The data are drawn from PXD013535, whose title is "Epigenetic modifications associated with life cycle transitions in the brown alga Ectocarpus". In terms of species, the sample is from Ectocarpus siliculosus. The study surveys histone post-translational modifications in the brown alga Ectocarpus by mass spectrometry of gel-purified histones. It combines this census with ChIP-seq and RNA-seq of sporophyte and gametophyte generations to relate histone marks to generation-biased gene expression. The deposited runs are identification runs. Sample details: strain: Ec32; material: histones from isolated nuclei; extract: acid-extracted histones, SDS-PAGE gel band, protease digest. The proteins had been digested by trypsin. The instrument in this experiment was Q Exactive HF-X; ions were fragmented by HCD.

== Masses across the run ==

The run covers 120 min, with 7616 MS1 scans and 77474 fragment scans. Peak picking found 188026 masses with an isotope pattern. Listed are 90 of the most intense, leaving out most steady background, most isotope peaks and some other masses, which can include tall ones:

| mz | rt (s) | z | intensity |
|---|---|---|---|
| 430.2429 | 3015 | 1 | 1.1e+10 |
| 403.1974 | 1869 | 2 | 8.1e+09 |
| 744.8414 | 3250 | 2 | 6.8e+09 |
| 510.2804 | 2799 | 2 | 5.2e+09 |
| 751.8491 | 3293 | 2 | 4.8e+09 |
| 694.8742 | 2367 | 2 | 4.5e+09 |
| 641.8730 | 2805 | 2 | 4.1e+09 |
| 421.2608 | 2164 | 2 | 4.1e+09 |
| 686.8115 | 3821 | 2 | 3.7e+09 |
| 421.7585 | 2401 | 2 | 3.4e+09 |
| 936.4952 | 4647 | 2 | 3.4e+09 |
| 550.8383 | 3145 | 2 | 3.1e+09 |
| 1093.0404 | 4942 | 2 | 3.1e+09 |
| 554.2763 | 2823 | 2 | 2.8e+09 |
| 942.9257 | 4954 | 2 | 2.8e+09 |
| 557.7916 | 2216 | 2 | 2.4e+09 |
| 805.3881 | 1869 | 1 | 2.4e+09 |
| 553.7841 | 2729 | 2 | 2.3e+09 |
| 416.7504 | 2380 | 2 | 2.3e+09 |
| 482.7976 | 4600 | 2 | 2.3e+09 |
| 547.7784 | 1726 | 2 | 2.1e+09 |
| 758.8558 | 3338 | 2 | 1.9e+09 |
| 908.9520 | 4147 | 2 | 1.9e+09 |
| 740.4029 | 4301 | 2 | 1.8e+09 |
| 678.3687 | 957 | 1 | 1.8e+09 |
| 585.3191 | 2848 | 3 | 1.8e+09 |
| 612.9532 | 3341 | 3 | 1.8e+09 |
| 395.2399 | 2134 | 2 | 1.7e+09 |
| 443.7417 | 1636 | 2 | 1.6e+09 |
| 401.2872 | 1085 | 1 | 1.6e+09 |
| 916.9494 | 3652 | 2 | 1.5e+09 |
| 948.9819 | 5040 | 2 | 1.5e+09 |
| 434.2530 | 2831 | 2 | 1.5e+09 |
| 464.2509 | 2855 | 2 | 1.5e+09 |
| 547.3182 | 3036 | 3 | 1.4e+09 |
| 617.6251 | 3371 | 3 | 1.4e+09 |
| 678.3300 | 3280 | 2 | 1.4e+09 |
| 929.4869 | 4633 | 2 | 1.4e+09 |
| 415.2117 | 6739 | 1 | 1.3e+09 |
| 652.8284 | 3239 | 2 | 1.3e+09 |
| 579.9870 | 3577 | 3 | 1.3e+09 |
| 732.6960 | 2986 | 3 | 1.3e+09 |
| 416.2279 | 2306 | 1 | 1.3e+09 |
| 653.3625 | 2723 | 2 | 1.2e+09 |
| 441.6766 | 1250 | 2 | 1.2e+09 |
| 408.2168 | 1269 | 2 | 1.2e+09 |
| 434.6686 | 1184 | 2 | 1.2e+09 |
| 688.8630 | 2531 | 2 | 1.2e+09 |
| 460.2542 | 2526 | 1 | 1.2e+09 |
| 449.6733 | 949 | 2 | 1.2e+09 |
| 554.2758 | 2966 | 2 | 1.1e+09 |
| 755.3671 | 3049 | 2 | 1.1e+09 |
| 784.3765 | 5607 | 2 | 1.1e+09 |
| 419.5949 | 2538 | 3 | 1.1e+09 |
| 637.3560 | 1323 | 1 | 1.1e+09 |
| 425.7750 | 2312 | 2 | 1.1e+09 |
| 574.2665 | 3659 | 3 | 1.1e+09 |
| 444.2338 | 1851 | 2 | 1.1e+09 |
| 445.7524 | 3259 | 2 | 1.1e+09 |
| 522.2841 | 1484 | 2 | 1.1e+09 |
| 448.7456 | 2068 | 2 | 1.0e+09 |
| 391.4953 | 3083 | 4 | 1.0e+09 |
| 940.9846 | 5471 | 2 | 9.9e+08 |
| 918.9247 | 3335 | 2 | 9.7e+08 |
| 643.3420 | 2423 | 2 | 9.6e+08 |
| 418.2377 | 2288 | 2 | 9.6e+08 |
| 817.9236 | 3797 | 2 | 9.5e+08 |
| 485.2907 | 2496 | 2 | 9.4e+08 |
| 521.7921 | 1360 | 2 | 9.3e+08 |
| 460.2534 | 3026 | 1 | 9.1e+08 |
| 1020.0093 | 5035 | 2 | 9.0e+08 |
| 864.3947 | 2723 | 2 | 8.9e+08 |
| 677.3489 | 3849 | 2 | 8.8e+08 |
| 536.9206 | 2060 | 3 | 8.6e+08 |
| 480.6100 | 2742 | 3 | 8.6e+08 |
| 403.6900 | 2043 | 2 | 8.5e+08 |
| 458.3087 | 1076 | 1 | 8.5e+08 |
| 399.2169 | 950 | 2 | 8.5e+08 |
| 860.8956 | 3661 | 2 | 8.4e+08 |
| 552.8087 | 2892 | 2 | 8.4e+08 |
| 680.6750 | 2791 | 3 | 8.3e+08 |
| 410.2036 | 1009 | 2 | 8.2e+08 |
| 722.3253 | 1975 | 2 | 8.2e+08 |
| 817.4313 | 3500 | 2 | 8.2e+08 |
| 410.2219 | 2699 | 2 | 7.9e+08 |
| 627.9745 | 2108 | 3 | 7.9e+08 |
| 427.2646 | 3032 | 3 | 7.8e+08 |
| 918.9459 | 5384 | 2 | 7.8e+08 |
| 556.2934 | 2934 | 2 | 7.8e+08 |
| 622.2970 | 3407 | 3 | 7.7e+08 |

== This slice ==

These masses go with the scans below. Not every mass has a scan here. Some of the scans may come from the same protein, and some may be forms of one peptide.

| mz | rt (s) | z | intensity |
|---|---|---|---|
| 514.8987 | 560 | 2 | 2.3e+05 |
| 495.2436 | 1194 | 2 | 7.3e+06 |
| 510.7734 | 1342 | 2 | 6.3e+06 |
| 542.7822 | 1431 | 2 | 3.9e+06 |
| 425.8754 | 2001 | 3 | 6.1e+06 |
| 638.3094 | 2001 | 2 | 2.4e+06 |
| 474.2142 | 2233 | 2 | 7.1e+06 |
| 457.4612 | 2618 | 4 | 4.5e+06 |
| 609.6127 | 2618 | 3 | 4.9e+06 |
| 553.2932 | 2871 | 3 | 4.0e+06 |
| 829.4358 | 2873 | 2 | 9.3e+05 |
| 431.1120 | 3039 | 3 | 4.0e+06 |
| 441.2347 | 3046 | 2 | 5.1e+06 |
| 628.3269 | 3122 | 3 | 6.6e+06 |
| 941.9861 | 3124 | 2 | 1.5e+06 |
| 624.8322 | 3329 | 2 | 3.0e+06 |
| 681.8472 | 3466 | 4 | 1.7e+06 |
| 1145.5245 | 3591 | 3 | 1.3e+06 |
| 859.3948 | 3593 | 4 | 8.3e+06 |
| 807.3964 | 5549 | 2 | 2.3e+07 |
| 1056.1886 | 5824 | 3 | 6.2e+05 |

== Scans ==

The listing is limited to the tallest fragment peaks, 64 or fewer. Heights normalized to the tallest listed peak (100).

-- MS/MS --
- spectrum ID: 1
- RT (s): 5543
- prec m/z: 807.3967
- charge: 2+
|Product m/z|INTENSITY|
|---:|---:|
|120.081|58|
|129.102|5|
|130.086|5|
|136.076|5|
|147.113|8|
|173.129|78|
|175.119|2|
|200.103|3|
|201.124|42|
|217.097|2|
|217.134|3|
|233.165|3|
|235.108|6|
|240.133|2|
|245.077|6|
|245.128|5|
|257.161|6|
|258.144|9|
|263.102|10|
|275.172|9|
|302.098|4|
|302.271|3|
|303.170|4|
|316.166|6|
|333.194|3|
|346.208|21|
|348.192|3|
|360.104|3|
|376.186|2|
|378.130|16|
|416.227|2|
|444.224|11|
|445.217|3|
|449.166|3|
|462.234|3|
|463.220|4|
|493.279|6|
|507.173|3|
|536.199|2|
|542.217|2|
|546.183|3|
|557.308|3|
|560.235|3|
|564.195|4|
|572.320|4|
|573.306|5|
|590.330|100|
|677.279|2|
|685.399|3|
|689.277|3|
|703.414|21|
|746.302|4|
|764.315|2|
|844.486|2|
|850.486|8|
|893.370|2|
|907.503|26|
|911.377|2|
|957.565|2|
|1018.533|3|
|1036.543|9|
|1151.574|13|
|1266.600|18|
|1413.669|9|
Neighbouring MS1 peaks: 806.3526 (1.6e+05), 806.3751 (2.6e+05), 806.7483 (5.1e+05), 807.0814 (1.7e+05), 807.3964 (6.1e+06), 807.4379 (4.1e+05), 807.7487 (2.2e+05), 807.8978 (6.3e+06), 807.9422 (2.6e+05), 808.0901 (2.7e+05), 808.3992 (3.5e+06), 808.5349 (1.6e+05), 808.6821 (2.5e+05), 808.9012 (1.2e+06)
Annotation:
mz,ion
147.113,y1 +K
275.172,y2 +Q
346.208,y3 +A
493.279,y4 +F
590.330,y5 +P
703.414,y6 +L
850.486,y7 +F
907.503,y8 +G
1036.543,y9 +E
1151.574,y10 +D
1266.600,y11 +D
1413.669,y12 +F
201.124,b2 +SL
348.192,b3 +F
463.220,b4 +D
764.315,b7 +DEG
911.377,b8 +F
129.102,y1-H2O
130.086,y1-NH3
257.161,y2-H2O
258.144,y2-NH3
573.306,y5-NH3
1018.533,y9-H2O
560.235,b5-H2O
689.277,b6-H2O
746.302,b7-H2O
893.370,b8-H2O
173.129,a2
200.103,int. AQ
217.134,int. PF-CO
235.108,int. FD-CO
245.077,int. DE
245.128,int. PF
263.102,int. FD
302.098,int. DEG
316.166,int. PFA
360.104,int. DDE
376.186,int. LFD
378.130,int. FDD
444.224,int. PFAQ
449.166,int. DEGF
507.173,int. FDDE
120.081,imm(F)
Sequence: SLFDDEGFLPFAQK (almost certain, 99%)
Source protein: L-ascorbate peroxidase (APX, D7G168)

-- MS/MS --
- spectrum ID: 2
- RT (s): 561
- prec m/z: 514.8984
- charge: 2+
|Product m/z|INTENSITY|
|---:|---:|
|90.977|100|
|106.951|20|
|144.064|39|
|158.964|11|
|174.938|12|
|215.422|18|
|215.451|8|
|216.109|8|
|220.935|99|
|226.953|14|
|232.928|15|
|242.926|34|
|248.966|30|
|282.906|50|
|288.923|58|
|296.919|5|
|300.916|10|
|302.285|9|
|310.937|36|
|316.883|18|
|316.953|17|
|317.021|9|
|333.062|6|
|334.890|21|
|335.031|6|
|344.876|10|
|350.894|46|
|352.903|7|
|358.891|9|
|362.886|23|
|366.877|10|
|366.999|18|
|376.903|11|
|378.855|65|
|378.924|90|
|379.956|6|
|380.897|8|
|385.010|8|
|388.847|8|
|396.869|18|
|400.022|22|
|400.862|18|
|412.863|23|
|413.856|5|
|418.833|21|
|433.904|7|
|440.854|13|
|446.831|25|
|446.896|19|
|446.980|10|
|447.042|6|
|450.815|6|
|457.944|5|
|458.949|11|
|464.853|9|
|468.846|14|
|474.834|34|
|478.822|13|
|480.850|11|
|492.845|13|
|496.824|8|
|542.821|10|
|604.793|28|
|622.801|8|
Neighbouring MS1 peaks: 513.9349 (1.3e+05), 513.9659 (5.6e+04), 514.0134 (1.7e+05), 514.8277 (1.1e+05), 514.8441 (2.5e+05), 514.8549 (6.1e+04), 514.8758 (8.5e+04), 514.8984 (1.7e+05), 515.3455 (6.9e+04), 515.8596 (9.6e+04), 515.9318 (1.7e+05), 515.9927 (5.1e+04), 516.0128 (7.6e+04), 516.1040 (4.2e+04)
Annotation: nothing assigned
Sequence: no confident match

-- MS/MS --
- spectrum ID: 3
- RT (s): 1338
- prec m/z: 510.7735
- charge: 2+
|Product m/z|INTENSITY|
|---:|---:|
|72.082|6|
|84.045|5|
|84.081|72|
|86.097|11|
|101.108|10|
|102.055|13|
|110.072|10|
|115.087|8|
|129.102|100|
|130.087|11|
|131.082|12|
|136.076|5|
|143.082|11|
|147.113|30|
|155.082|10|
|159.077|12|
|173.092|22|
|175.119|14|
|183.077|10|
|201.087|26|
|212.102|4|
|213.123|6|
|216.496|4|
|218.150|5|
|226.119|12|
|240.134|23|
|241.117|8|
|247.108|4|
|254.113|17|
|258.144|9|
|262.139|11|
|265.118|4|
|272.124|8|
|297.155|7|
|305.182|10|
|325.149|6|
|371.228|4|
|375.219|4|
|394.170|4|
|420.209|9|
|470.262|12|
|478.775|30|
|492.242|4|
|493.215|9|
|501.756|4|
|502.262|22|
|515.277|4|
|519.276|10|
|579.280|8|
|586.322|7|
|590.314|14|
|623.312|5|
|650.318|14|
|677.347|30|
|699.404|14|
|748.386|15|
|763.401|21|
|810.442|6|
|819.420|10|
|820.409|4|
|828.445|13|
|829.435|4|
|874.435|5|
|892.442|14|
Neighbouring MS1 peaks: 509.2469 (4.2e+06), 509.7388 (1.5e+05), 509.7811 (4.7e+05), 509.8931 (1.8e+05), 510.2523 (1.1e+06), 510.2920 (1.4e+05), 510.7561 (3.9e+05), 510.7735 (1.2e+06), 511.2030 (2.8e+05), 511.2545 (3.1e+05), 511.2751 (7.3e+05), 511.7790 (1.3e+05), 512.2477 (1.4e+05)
Annotation:
mz,ion
147.113,y1 +K
262.139,y2 +D
375.219,y3 +I
579.280,y5 +GM[Oxidation]
650.318,y6 +A
763.401,y7 +L
892.442,y8 +E
258.144,b2 +KE
371.228,b3 +L
874.435,b8
129.102,y1-H2O
130.087,y1-NH3
586.322,y6-CH4SO
699.404,y7-CH4SO
828.445,y8-CH4SO
240.134,b2-H2O
241.117,b2-NH3
213.123,b4-NH3++
101.108,a1
478.775,p-CH4SO++
502.262,p-NH3++
84.045,imm(E-H2O)
84.081,imm(K-NH3)
86.097,imm(L/I)
102.055,imm(E)
Sequence: KELAGM[Oxidation]IDK (almost certain, 99%)
Source protein: L-ascorbate peroxidase (APX, D7G168)
Probable second peptide in the scan: EAAASAVDSAK, charge 2, m/z 510.25; its peaks: b2 201.087, y2 218.150, b3 272.124, y3 305.182, y4 420.209, y5 519.276, y6 590.314, y7 677.347, y8 748.386, y9 819.420

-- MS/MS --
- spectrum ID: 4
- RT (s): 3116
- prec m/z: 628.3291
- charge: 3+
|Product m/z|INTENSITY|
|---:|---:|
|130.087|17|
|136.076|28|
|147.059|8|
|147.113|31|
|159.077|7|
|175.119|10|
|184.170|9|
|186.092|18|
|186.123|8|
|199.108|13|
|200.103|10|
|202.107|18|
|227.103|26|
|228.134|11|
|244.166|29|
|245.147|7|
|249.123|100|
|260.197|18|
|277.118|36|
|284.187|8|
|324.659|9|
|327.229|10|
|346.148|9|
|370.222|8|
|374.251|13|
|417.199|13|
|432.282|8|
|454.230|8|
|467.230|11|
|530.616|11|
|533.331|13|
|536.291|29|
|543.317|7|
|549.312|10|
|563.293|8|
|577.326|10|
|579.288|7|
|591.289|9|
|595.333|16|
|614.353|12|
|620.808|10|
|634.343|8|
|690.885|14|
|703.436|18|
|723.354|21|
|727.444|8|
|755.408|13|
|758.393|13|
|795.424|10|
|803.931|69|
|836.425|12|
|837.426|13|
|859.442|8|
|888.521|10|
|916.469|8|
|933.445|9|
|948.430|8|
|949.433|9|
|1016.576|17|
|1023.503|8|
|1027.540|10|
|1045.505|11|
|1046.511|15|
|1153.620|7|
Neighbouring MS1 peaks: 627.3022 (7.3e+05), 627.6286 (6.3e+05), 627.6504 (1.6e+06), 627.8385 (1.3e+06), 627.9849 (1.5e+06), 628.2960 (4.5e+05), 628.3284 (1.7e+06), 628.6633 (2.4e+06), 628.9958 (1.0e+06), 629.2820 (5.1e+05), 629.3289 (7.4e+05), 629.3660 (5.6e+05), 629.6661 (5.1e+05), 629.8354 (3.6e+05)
Annotation:
mz,ion
147.113,y1 +K
260.197,y2 +L
432.282,y4 +TA
533.331,y5 +T
703.436,y7 +GL
888.521,y9 +NA
1016.576,y11 +GA
577.326,y12++ +H
634.343,y13++ +N
690.885,y14++ +I
755.408,y15++ +E
803.931,y16++ +P
536.291,y16+++
277.118,b2 +FE
130.087,y1-NH3
795.424,y16-NH3++
859.442,y17-H2O++
249.123,a2
199.108,int. EP-CO
227.103,int. EP
228.134,int. IN
454.230,int. PEIN
591.289,int. PEINH
Sequence: FEPEINHGANAGLTTALK (almost certain, 99%)
Source protein: L-ascorbate peroxidase (APX, D7G168)

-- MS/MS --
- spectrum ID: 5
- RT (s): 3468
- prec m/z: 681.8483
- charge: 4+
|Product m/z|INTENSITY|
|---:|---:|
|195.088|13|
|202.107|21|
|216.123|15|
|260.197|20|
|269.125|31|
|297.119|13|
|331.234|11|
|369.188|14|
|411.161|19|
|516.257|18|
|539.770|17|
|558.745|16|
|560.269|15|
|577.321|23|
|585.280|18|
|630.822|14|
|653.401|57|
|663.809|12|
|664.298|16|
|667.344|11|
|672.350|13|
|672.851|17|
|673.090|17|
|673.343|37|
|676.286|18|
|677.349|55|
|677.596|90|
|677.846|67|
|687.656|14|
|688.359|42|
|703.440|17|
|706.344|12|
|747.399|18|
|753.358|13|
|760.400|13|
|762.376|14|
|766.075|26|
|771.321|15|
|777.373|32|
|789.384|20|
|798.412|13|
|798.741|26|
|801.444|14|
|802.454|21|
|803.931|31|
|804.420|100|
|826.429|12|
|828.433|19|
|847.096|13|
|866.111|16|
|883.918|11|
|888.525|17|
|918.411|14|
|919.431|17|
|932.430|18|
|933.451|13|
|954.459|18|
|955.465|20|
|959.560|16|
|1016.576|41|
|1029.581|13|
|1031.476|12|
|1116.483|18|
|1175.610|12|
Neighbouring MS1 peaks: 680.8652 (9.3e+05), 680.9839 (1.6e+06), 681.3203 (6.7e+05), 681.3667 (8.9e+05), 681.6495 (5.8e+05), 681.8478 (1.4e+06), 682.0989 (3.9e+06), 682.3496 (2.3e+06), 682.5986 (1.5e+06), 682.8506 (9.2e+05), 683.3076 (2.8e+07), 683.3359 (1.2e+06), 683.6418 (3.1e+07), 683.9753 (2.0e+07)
Annotation:
mz,ion
260.197,y2 +LK
331.234,y3 +A
703.440,y7
888.525,y9 +NA
959.560,y10 +A
1016.576,y11 +G
577.321,y12++ +H
803.931,y16++
766.075,y22+++
804.420,y23+++ +N[Deamidated]
847.096,y25+++ +GA
866.111,y26+++ +G
297.119,b4-NH3
411.161,b5-H2O
663.809,b13-H2O++
664.298,b13-NH3++
777.373,b15-H2O++
1031.476,b21-NH3++
677.349,p-H2O++++
677.596,p-NH3++++
195.088,int. HG
677.846,p-NH3++++ iso1
Sequence: QGGAN[Deamidated]GSIRFEPEINHGANAGLTTALK (about even, 40%) or Q[Deamidated]GGANGSIRFEPEINHGANAGLTTALK (less likely, 30%) or QGGANGSIRFEPEIN[Deamidated]HGANAGLTTALK (less likely, 15%) or none of these (less likely, 15%)
Source protein: L-ascorbate peroxidase (APX, D7G168)

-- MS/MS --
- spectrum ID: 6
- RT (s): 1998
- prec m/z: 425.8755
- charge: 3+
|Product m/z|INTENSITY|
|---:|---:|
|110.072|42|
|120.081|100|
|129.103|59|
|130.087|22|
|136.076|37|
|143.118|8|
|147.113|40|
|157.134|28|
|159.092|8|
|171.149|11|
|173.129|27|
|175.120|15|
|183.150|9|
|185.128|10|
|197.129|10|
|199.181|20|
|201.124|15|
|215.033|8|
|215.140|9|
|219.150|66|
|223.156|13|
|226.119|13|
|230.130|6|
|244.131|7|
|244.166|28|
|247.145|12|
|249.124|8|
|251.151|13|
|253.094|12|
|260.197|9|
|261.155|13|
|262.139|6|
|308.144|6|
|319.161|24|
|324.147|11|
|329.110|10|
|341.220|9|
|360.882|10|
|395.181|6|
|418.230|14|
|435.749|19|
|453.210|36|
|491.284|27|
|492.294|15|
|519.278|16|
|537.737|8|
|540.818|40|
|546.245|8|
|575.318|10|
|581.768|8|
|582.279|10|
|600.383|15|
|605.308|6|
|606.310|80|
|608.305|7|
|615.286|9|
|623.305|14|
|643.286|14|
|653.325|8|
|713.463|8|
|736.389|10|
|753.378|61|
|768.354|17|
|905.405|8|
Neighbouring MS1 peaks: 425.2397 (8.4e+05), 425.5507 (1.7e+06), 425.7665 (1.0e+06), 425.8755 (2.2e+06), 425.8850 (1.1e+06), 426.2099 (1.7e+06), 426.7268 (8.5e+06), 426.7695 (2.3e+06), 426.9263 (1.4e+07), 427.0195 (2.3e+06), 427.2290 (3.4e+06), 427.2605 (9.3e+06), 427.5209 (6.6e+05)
Annotation:
mz,ion
147.113,y1 +K
261.155,y2 +N
653.325,y6
768.354,y7 +D
905.405,y8 +H
453.210,y8++
546.245,y9++ +W
581.768,y10++ +A
185.128,b2 +LA
129.103,y1-H2O
130.087,y1-NH3
244.131,y2-NH3
537.737,y9-NH3++
157.134,a2
395.181,int. AWH
110.072,imm(H)
136.076,imm(Y)
159.092,imm(W)
Sequence: LAWHDAGTYNK (almost certain, 99%)
Source protein: L-ascorbate peroxidase (APX, D7G168)
Probable second peptide in the scan: AVHDGYLTVGDK, charge 3, m/z 425.55; its peaks: y2 262.139, y3 319.161, y4 418.230, y5 519.278, b6 643.286

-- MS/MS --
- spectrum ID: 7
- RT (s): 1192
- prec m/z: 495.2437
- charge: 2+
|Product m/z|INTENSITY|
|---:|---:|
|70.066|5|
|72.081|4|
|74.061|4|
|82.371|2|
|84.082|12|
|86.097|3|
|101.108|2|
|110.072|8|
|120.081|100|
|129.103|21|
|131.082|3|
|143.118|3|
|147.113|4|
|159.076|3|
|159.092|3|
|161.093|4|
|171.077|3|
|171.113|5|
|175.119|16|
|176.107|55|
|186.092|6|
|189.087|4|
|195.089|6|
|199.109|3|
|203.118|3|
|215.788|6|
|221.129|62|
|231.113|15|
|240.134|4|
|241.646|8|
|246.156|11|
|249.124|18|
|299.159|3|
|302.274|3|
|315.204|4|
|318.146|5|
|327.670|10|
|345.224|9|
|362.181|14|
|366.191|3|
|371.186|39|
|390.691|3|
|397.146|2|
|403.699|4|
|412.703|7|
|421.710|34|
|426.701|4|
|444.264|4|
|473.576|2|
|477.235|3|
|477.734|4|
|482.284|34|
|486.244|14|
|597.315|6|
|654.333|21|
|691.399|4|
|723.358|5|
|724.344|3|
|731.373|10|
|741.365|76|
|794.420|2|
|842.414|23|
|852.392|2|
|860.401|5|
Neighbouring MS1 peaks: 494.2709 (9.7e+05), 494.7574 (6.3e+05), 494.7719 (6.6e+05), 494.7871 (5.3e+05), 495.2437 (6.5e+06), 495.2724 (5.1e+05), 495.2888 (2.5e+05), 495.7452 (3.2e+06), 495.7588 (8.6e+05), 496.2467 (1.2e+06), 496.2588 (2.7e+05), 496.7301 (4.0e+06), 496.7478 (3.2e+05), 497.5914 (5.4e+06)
Annotation:
mz,ion
175.119,y1 +R
246.156,y2 +A
345.224,y3 +V
482.284,y4 +H
241.646,y4++
597.315,y5 +D
299.159,y5++
654.333,y6 +G
327.670,y6++
741.365,y7 +S
371.186,y7++
842.414,y8 +T
421.710,y8++
249.124,b2 +FT
723.358,y7-H2O
724.344,y7-NH3
362.181,y7-H2O++
412.703,y8-H2O++
231.113,b2-H2O
318.146,b3-H2O
221.129,a2
486.244,p-H2O++
143.118,int. VA-CO
161.093,int. TS-CO
171.077,int. TS-H2O
171.113,int. VA
189.087,int. TS
397.146,int. SGDH
72.081,imm(V)
74.061,imm(T)
110.072,imm(H)
120.081,imm(F)
Sequence: FTSGDHVAR (almost certain, 99%)
Source protein: L-ascorbate peroxidase (APX, D7G168)

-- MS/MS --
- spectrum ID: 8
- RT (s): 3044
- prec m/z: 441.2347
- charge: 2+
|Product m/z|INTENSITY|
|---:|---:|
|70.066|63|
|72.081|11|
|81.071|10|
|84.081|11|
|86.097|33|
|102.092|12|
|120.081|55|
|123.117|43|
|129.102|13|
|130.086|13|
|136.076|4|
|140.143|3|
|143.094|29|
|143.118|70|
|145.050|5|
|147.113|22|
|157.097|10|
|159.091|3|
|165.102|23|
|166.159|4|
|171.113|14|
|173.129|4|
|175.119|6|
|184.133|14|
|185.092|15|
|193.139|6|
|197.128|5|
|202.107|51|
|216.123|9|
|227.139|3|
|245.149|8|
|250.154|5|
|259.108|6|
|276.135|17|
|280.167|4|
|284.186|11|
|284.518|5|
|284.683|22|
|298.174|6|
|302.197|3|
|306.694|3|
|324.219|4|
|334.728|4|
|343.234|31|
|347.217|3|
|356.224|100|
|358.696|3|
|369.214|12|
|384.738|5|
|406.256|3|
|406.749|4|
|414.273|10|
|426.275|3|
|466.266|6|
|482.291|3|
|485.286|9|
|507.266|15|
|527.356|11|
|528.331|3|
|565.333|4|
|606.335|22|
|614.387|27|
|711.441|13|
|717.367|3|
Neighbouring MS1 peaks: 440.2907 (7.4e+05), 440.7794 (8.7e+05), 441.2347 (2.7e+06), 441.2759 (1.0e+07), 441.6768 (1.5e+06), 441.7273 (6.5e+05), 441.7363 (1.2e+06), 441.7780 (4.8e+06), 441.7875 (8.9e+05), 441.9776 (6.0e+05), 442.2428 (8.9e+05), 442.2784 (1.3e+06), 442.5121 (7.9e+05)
Annotation:
mz,ion
175.119,y1 +R
507.266,y5
606.335,y6 +V
276.135,b2 +FQ
717.367,y7-NH3
259.108,b2-NH3
72.081,imm(V)
120.081,imm(F)
Sequence: FQVGAFGR (highly likely, 90%)
Source protein: Casein kinase II subunit beta (Esi_0004_0171, D8LMG2)

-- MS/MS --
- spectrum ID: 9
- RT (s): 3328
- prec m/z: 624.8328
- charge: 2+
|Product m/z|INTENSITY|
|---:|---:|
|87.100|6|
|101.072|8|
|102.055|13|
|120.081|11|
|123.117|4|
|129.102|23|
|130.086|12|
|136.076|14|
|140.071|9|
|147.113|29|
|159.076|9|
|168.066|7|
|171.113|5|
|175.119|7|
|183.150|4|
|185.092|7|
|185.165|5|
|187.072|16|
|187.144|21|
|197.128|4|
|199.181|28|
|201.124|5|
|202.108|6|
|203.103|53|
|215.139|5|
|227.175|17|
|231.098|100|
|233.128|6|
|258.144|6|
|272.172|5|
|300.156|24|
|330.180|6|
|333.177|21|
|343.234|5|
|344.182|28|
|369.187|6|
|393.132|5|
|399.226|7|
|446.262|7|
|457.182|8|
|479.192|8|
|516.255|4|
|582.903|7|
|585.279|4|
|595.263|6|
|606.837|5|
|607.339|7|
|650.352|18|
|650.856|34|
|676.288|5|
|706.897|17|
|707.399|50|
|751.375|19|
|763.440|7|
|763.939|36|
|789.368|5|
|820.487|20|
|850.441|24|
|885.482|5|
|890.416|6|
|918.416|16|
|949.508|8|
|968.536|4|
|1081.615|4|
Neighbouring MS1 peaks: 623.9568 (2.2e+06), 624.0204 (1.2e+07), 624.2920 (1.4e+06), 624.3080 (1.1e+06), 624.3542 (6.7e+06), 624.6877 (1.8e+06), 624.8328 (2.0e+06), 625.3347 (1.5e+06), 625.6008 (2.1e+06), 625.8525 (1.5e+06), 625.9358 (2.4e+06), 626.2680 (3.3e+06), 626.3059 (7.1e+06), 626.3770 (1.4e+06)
Annotation:
mz,ion
175.119,y1 +R
751.375,y6
850.441,y7 +V
949.508,y8 +V
187.072,b2 +GE
300.156,b3 +L
399.226,b4 +V
159.076,a2
101.072,imm(Q)
102.055,imm(E)
120.081,imm(F)
Sequence: GELVVTAQEFR (highly likely, 90%)
Source protein: Prokaryotic-type class I peptide chain release factors domain-containing protein (Esi_0010_0112, D8LC14)

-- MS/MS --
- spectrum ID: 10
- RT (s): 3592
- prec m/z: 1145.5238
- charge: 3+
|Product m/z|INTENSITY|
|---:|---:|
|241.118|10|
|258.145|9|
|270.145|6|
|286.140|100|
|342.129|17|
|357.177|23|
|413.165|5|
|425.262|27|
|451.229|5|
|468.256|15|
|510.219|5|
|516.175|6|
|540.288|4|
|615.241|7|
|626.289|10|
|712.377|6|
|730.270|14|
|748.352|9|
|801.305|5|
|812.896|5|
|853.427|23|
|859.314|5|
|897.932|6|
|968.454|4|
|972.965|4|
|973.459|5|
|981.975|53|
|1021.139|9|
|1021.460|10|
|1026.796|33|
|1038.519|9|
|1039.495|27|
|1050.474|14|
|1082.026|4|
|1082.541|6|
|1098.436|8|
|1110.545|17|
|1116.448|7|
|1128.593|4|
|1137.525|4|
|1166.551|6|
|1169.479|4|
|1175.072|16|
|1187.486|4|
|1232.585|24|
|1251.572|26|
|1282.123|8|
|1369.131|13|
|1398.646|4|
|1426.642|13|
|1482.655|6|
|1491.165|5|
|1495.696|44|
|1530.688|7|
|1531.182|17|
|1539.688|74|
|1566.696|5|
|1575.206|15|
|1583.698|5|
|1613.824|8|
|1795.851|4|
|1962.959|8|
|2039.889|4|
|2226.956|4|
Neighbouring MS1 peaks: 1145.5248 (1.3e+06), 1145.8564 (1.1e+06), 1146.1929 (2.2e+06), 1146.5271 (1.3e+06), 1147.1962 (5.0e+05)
Annotation:
mz,ion
425.262,y3 +HLR
540.288,y4 +D
853.427,y7 +NAQ
968.454,y8 +D
1039.495,y9 +A
1251.572,y11 +PD
626.289,y11++
1398.646,y12 +F
1495.696,y13 +P
748.352,y13++
897.932,y16++ +GNK
1962.959,y18 +PA
981.975,y18++
1038.519,y19++ +L
1082.026,y20++ +S
1110.545,y21++ +G
1175.072,y22++ +E
1232.585,y23++ +D
1282.123,y24++ +V
1369.131,y25++ +C[Propionamide]
1426.642,y26++ +D
1491.165,y27++ +E
1539.688,y28++ +P
1575.206,y29++ +A
1050.474,y29+++
286.140,b3 +DAV
357.177,b4 +A
972.965,y18-H2O++
973.459,y18-NH3++
1166.551,y22-NH3++
1482.655,y27-NH3++
1530.688,y28-H2O++
1531.182,y28-NH3++
1566.696,y29-NH3++
258.145,a3
342.129,int. PED
413.165,int. APED
468.256,int. PAGNK
516.175,int. PEDC[Propionamide]
615.241,int. PEDC[Propionamide]V
730.270,int. PEDC[Propionamide]VD
Sequence: DAVAPEDC[Propionamide]VDEGSLPAGNKPFPDADNAQDHLR (more likely than not, 70%) or none of these (less likely, 30%)
Source protein: L-ascorbate peroxidase (APX, D7G168), if the peptide is right

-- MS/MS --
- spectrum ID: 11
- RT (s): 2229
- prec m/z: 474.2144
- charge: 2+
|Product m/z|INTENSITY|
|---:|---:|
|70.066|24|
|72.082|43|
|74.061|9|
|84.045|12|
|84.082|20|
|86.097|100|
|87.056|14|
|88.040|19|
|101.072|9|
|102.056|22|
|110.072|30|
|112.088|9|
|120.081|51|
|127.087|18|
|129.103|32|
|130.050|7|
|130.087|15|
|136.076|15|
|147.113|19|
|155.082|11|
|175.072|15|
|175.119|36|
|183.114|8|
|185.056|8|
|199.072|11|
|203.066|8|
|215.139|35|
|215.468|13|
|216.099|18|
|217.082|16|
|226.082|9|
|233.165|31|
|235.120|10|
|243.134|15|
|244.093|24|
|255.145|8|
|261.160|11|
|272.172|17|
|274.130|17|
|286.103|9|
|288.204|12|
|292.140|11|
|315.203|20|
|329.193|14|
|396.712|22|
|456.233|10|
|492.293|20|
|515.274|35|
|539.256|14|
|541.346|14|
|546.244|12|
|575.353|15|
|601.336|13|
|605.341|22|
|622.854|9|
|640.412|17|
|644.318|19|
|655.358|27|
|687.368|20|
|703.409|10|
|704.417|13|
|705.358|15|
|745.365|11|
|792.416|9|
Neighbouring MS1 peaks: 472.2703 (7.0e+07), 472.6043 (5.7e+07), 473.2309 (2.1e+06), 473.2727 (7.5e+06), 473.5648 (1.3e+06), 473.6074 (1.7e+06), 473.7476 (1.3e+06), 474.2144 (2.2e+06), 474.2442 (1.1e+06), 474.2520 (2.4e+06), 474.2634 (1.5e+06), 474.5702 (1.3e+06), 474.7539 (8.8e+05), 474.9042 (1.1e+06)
Annotation:
mz,ion
175.119,y1 +R
272.172,y2 +P
515.274,y4 +GW
644.318,y5 +E
745.365,y6 +T
203.066,b2 +DS
255.145,y2-NH3
185.056,b2-H2O
286.103,b3-H2O
88.040,a1
175.072,a2
70.066,imm(P)
74.061,imm(T)
84.045,imm(E-H2O)
102.056,imm(E)
112.088,imm(R-NH3)
Sequence: DSTEGWPR (almost certain, 99%)
Source protein: L-ascorbate peroxidase (APX, D7G168)

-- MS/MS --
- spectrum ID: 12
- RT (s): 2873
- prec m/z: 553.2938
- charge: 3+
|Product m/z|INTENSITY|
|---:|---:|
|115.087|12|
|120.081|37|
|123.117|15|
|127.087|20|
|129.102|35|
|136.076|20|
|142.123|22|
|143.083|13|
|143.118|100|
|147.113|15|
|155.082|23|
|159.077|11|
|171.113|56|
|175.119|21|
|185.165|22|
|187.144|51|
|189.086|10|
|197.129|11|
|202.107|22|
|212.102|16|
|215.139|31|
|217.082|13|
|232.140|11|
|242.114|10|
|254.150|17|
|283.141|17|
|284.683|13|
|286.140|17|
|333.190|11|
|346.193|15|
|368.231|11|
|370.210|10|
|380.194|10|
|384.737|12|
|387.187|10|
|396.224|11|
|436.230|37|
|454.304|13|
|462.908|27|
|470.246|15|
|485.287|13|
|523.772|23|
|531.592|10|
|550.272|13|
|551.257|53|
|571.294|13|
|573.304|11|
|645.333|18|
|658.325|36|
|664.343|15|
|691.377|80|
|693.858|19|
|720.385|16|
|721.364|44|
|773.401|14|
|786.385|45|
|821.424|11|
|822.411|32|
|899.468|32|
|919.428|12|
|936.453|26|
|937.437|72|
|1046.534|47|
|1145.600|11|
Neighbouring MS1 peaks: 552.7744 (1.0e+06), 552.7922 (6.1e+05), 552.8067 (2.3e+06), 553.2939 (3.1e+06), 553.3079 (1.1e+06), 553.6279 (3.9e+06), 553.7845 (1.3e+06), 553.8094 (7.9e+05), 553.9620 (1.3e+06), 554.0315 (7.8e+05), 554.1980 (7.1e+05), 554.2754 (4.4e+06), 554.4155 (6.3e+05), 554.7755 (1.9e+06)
Annotation:
mz,ion
175.119,y1 +R
232.140,y2 +G
333.190,y3 +T
470.246,y4 +H
571.294,y5 +T
658.325,y6 +S
786.385,y7 +Q
899.468,y8 +I
1046.534,y9 +F
523.772,y9++
1145.600,y10 +V
573.304,y10++
645.333,y12++ +GS
693.858,y13++ +P
462.908,y13+++
215.139,b2 +IT
197.129,b2-H2O
254.150,b3-H2O
187.144,a2
212.102,int. GPG
242.114,int. PGS
120.081,imm(F)
Sequence: ITGPGSVFIQSTHTGR (almost certain, 99%)
Source protein: Uncharacterized protein (Esi_0125_0012, D7FIZ3)

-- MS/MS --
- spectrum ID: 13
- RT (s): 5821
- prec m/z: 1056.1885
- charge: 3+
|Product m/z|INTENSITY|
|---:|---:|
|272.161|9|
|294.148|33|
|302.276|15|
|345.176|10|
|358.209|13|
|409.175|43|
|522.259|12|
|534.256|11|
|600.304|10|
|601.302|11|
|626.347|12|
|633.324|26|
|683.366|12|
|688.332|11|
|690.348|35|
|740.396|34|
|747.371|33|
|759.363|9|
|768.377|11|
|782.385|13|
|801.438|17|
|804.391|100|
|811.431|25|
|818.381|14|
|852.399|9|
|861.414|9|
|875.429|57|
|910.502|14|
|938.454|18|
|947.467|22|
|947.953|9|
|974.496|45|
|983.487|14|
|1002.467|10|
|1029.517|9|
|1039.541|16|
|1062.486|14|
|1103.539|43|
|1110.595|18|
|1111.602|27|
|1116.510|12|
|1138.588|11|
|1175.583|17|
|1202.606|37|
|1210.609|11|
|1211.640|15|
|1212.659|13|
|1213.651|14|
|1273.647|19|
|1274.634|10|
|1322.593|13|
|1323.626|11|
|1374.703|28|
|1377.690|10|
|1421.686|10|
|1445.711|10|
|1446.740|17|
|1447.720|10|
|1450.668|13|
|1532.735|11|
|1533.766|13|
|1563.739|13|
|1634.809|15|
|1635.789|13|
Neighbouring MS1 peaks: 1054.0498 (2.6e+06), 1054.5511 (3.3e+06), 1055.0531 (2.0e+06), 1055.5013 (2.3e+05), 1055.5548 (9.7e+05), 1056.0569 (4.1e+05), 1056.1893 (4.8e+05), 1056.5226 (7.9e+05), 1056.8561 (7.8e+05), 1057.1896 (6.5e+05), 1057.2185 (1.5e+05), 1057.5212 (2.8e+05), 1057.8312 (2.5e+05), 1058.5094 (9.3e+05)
Annotation:
mz,ion
294.148,y2 +M[Oxidation]K
409.175,y3 +D
522.259,y4 +I
747.371,y7 +GPA
804.391,y8 +G
875.429,y9 +A
974.496,y10 +V
1103.539,y11 +E
1202.606,y12 +V
1273.647,y13 +A
1374.703,y14 +T
534.256,b4
633.324,b5 +V
690.348,b6 +G
947.467,b8 +WA
1062.486,b9 +D
1175.583,b10 +L
1450.668,b12 +M[Oxidation]Q
1563.739,b13 +L
782.385,b13++
861.414,b15++ +AS
345.176,y3-CH4SO
626.347,y6-CH4SO
740.396,y8-CH4SO
811.431,y9-CH4SO
910.502,y10-CH4SO
1039.541,y11-CH4SO
938.454,b17-H2O++
272.161,int. LAS
Sequence: KFEEVGWADLM[Oxidation]QLASATAVEVAGGPAIDM[Oxidation]K (almost certain, 99%)
Source protein: L-ascorbate peroxidase (APX, D7G168)

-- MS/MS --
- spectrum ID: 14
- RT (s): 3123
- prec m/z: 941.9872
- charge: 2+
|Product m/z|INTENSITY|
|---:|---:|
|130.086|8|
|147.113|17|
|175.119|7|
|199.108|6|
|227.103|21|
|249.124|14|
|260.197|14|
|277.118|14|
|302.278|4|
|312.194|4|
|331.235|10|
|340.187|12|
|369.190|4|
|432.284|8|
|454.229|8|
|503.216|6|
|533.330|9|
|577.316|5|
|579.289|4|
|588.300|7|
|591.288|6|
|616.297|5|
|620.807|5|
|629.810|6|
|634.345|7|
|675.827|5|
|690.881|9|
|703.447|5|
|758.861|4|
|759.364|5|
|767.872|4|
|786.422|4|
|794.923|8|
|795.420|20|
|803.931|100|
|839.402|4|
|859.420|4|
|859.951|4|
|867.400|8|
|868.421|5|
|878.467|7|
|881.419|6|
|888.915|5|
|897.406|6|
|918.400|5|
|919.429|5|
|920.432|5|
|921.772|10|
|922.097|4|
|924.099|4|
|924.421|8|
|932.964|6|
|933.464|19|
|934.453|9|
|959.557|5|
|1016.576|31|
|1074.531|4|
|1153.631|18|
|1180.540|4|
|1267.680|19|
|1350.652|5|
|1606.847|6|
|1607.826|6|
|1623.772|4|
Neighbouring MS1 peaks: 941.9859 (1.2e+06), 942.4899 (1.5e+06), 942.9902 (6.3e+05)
Same neutral mass as scan 4, at another charge and at about the same time. Recurring here: scan 4's y4, y5, y7, y11, y12++, y13++, y14++ and y16++.
Annotation:
mz,ion
147.113,y1 +K
260.197,y2 +L
331.235,y3 +A
432.284,y4 +T
533.330,y5 +T
703.447,y7 +GL
959.557,y10 +ANA
1016.576,y11 +G
1153.631,y12 +H
577.316,y12++
1267.680,y13 +N
634.345,y13++
690.881,y14++ +I
1606.847,y16 +PE
803.931,y16++
277.118,b2 +FE
503.216,b4 +PE
616.297,b5 +I
867.400,b7 +NH
924.421,b8 +G
1180.540,b11 +ANA
1350.652,b13 +GL
675.827,b13++
1623.772,b16 +TTA
130.086,y1-NH3
794.923,y16-H2O++
795.420,y16-NH3++
859.951,y17-NH3++
767.872,b15-H2O++
249.124,a2
588.300,a5
839.402,a7
933.464,p-NH3++
199.108,int. EP-CO
227.103,int. EP
340.187,int. PEI
454.229,int. PEIN
591.288,int. PEINH
Sequence: FEPEINHGANAGLTTALK (almost certain, 99%)
Source protein: L-ascorbate peroxidase (APX, D7G168)

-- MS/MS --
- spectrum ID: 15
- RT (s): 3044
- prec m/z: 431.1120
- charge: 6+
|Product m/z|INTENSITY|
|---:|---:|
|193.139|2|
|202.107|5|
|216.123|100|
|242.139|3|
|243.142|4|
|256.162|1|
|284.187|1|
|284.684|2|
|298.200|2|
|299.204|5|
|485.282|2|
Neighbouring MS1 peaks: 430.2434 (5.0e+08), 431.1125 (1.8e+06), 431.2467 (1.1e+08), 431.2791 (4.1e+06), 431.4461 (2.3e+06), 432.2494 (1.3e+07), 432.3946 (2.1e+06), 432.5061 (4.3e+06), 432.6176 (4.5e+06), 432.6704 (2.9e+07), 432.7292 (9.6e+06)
Annotation: nothing assigned
Sequence: unidentified

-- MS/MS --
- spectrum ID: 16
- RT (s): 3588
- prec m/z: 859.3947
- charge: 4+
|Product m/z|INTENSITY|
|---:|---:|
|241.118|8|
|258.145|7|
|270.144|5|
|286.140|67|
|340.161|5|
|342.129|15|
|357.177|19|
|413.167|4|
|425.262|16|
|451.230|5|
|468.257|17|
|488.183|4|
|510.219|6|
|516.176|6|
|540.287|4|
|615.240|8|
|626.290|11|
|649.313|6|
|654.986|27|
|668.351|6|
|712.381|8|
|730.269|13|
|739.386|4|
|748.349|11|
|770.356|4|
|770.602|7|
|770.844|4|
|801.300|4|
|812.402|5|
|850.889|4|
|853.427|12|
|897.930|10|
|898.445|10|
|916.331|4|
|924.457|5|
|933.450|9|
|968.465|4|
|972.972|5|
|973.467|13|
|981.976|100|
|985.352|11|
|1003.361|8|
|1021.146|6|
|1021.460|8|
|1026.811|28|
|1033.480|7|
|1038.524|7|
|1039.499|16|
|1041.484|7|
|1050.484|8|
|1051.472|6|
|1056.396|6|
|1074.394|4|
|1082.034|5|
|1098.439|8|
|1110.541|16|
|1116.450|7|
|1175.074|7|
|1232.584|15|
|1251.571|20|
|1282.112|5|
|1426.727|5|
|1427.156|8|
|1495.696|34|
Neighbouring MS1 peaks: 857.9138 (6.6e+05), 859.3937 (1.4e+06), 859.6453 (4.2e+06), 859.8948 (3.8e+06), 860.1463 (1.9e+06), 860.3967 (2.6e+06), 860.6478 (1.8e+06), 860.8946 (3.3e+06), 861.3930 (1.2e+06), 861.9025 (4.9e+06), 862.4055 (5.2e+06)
Annotation:
mz,ion
425.262,y3 +HLR
540.287,y4 +D
668.351,y5 +Q
739.386,y6 +A
853.427,y7 +N
968.465,y8 +D
1039.499,y9 +A
1251.571,y11 +PD
626.290,y11++
1495.696,y13 +PF
748.349,y13++
812.402,y14++ +K
897.930,y16++ +GN
933.450,y17++ +A
981.976,y18++ +P
654.986,y18+++
1038.524,y19++ +L
1082.034,y20++ +S
1110.541,y21++ +G
1175.074,y22++ +E
1232.584,y23++ +D
1282.112,y24++ +V
1026.811,y28+++
1050.484,y29+++ +A
286.140,b3 +DAV
357.177,b4 +A
972.972,y18-H2O++
973.467,y18-NH3++
258.145,a3
340.161,int. PAGN
342.129,int. PED
413.167,int. APED
468.257,int. PAGNK
516.176,int. PEDC[Propionamide]
730.269,int. PEDC[Propionamide]VD
Sequence: DAVAPEDC[Propionamide]VDEGSLPAGNKPFPDADNAQDHLR (more likely than not, 70%) or none of these (less likely, 30%)
Source protein: L-ascorbate peroxidase (APX, D7G168), if the peptide is right

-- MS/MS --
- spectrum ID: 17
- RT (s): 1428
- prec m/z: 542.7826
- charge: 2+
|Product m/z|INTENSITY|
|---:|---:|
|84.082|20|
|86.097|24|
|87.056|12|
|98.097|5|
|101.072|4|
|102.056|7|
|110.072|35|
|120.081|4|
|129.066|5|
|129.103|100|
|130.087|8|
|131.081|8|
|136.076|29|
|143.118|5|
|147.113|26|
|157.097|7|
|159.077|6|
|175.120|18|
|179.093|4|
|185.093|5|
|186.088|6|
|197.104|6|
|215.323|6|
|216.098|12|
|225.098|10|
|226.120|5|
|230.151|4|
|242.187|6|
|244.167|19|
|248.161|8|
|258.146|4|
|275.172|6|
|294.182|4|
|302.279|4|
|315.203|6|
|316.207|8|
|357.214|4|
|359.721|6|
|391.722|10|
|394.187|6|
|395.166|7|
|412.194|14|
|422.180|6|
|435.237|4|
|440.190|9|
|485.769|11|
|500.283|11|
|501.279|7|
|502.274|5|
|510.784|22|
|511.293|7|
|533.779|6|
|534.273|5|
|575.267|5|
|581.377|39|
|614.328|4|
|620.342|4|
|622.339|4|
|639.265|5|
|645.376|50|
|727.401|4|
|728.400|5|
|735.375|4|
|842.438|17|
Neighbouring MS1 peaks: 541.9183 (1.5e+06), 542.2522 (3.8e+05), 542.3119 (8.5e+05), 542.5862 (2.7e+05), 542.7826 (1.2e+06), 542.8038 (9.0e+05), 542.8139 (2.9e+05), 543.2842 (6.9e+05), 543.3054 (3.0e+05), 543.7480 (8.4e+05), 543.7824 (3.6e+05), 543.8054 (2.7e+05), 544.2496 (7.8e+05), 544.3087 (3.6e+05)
Annotation:
mz,ion
175.120,y1 +R
435.237,y3 +M[Oxidation]I
645.376,y5 +PI
391.722,y6++ +H
216.098,b2 +TN
440.190,b4 +SH
581.377,y5-CH4SO
359.721,y6-CH4SO++
422.180,b4-H2O
412.194,a4
510.784,p-CH4SO++
533.779,p-H2O++
534.273,p-NH3++
86.097,imm(L/I)
87.056,imm(N)
110.072,imm(H)
Sequence: TNSHPIM[Oxidation]IR (almost certain, 99%)
Source protein: L-ascorbate peroxidase (APX, D7G168)

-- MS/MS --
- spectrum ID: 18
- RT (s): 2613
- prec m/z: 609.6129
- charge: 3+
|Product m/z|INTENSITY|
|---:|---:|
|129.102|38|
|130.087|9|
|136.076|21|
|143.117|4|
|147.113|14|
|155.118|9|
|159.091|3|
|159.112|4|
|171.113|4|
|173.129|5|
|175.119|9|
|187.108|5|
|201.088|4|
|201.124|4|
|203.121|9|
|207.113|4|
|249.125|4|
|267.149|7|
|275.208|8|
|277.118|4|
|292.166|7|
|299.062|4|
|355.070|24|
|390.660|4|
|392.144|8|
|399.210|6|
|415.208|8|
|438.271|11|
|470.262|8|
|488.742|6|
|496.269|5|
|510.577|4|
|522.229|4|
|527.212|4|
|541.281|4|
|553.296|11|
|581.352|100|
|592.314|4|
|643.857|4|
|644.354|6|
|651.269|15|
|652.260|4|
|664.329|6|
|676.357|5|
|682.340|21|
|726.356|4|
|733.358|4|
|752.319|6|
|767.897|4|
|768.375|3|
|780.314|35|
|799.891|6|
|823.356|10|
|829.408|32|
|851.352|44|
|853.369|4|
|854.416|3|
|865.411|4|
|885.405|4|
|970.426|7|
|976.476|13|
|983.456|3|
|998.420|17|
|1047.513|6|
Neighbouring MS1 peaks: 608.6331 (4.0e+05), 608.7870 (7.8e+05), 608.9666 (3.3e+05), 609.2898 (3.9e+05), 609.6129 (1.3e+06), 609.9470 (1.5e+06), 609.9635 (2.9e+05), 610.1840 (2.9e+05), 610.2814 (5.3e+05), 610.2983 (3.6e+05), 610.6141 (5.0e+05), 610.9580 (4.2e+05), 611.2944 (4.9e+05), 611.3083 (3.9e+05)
Annotation:
mz,ion
147.113,y1 +K
275.208,y2 +K
438.271,y3 +Y
553.296,y4 +D
682.340,y5 +E
829.408,y6 +F
415.208,y6++
976.476,y7 +F
488.742,y7++
1047.513,y8 +A
522.229,b4
651.269,b5 +E
780.314,b6 +E
390.660,b6++
851.352,b7 +A
998.420,b8 +F
129.102,y1-H2O
130.087,y1-NH3
664.329,y5-H2O
752.319,a6
823.356,a7
970.426,a8
201.088,int. EA
249.125,int. FE-CO
277.118,int. FE
292.166,int. YK
392.144,int. FED
136.076,imm(Y)
Sequence: YRDSEEAFFEDYKK (almost certain, 99%)
Source protein: L-ascorbate peroxidase (APX, D7G168)

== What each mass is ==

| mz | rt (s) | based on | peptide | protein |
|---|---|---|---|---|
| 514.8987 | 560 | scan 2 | no label | - |
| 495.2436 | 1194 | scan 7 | FTSGDHVAR | APX |
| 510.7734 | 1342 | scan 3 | KELAGM[Oxidation]IDK | APX |
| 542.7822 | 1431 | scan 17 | TNSHPIM[Oxidation]IR | APX |
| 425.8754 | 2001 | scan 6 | LAWHDAGTYNK | APX |
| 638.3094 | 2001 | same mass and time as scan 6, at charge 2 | LAWHDAGTYNK | APX |
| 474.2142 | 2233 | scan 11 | DSTEGWPR | APX |
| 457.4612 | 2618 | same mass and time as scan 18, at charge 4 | YRDSEEAFFEDYKK | APX |
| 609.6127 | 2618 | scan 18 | YRDSEEAFFEDYKK | APX |
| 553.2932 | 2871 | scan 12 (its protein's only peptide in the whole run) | ITGPGSVFIQSTHTGR | Uncharacterized protein (D7FIZ3) (rests on one peptide) |
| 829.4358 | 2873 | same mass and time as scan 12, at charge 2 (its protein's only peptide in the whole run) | ITGPGSVFIQSTHTGR | Uncharacterized protein (D7FIZ3) (rests on one peptide) |
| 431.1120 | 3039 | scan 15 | no label | - |
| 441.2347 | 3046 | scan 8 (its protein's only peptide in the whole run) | FQVGAFGR | Casein kinase II subunit beta (D8LMG2) (rests on one peptide) |
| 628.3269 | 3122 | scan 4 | FEPEINHGANAGLTTALK | APX |
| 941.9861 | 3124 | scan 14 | FEPEINHGANAGLTTALK | APX |
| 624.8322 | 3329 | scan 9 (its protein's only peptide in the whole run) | GELVVTAQEFR | Prokaryotic-type class I peptide chain release factors domain-containing protein (D8LC14) (rests on one peptide) |
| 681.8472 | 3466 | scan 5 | QGGAN[Deamidated]GSIRFEPEINHGANAGLTTALK (site uncertain) | APX |
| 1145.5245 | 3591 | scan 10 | DAVAPEDC[Propionamide]VDEGSLPAGNKPFPDADNAQDHLR (uncertain) | APX, if the peptide is right |
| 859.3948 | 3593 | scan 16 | DAVAPEDC[Propionamide]VDEGSLPAGNKPFPDADNAQDHLR (uncertain) | APX, if the peptide is right |
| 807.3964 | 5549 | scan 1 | SLFDDEGFLPFAQK | APX |
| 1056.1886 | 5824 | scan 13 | KFEEVGWADLM[Oxidation]QLASATAVEVAGGPAIDM[Oxidation]K | APX |

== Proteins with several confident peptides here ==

- Scans 1, 3, 4, 5, 6, 7, 11, 13, 14, 17 and 18: 10 peptides of L-ascorbate peroxidase (APX, D7G168). These scans cover residues 101-164, 172-201, 276-284 and 331-358 of its 378 residues. Scans 10 and 16 may belong here too.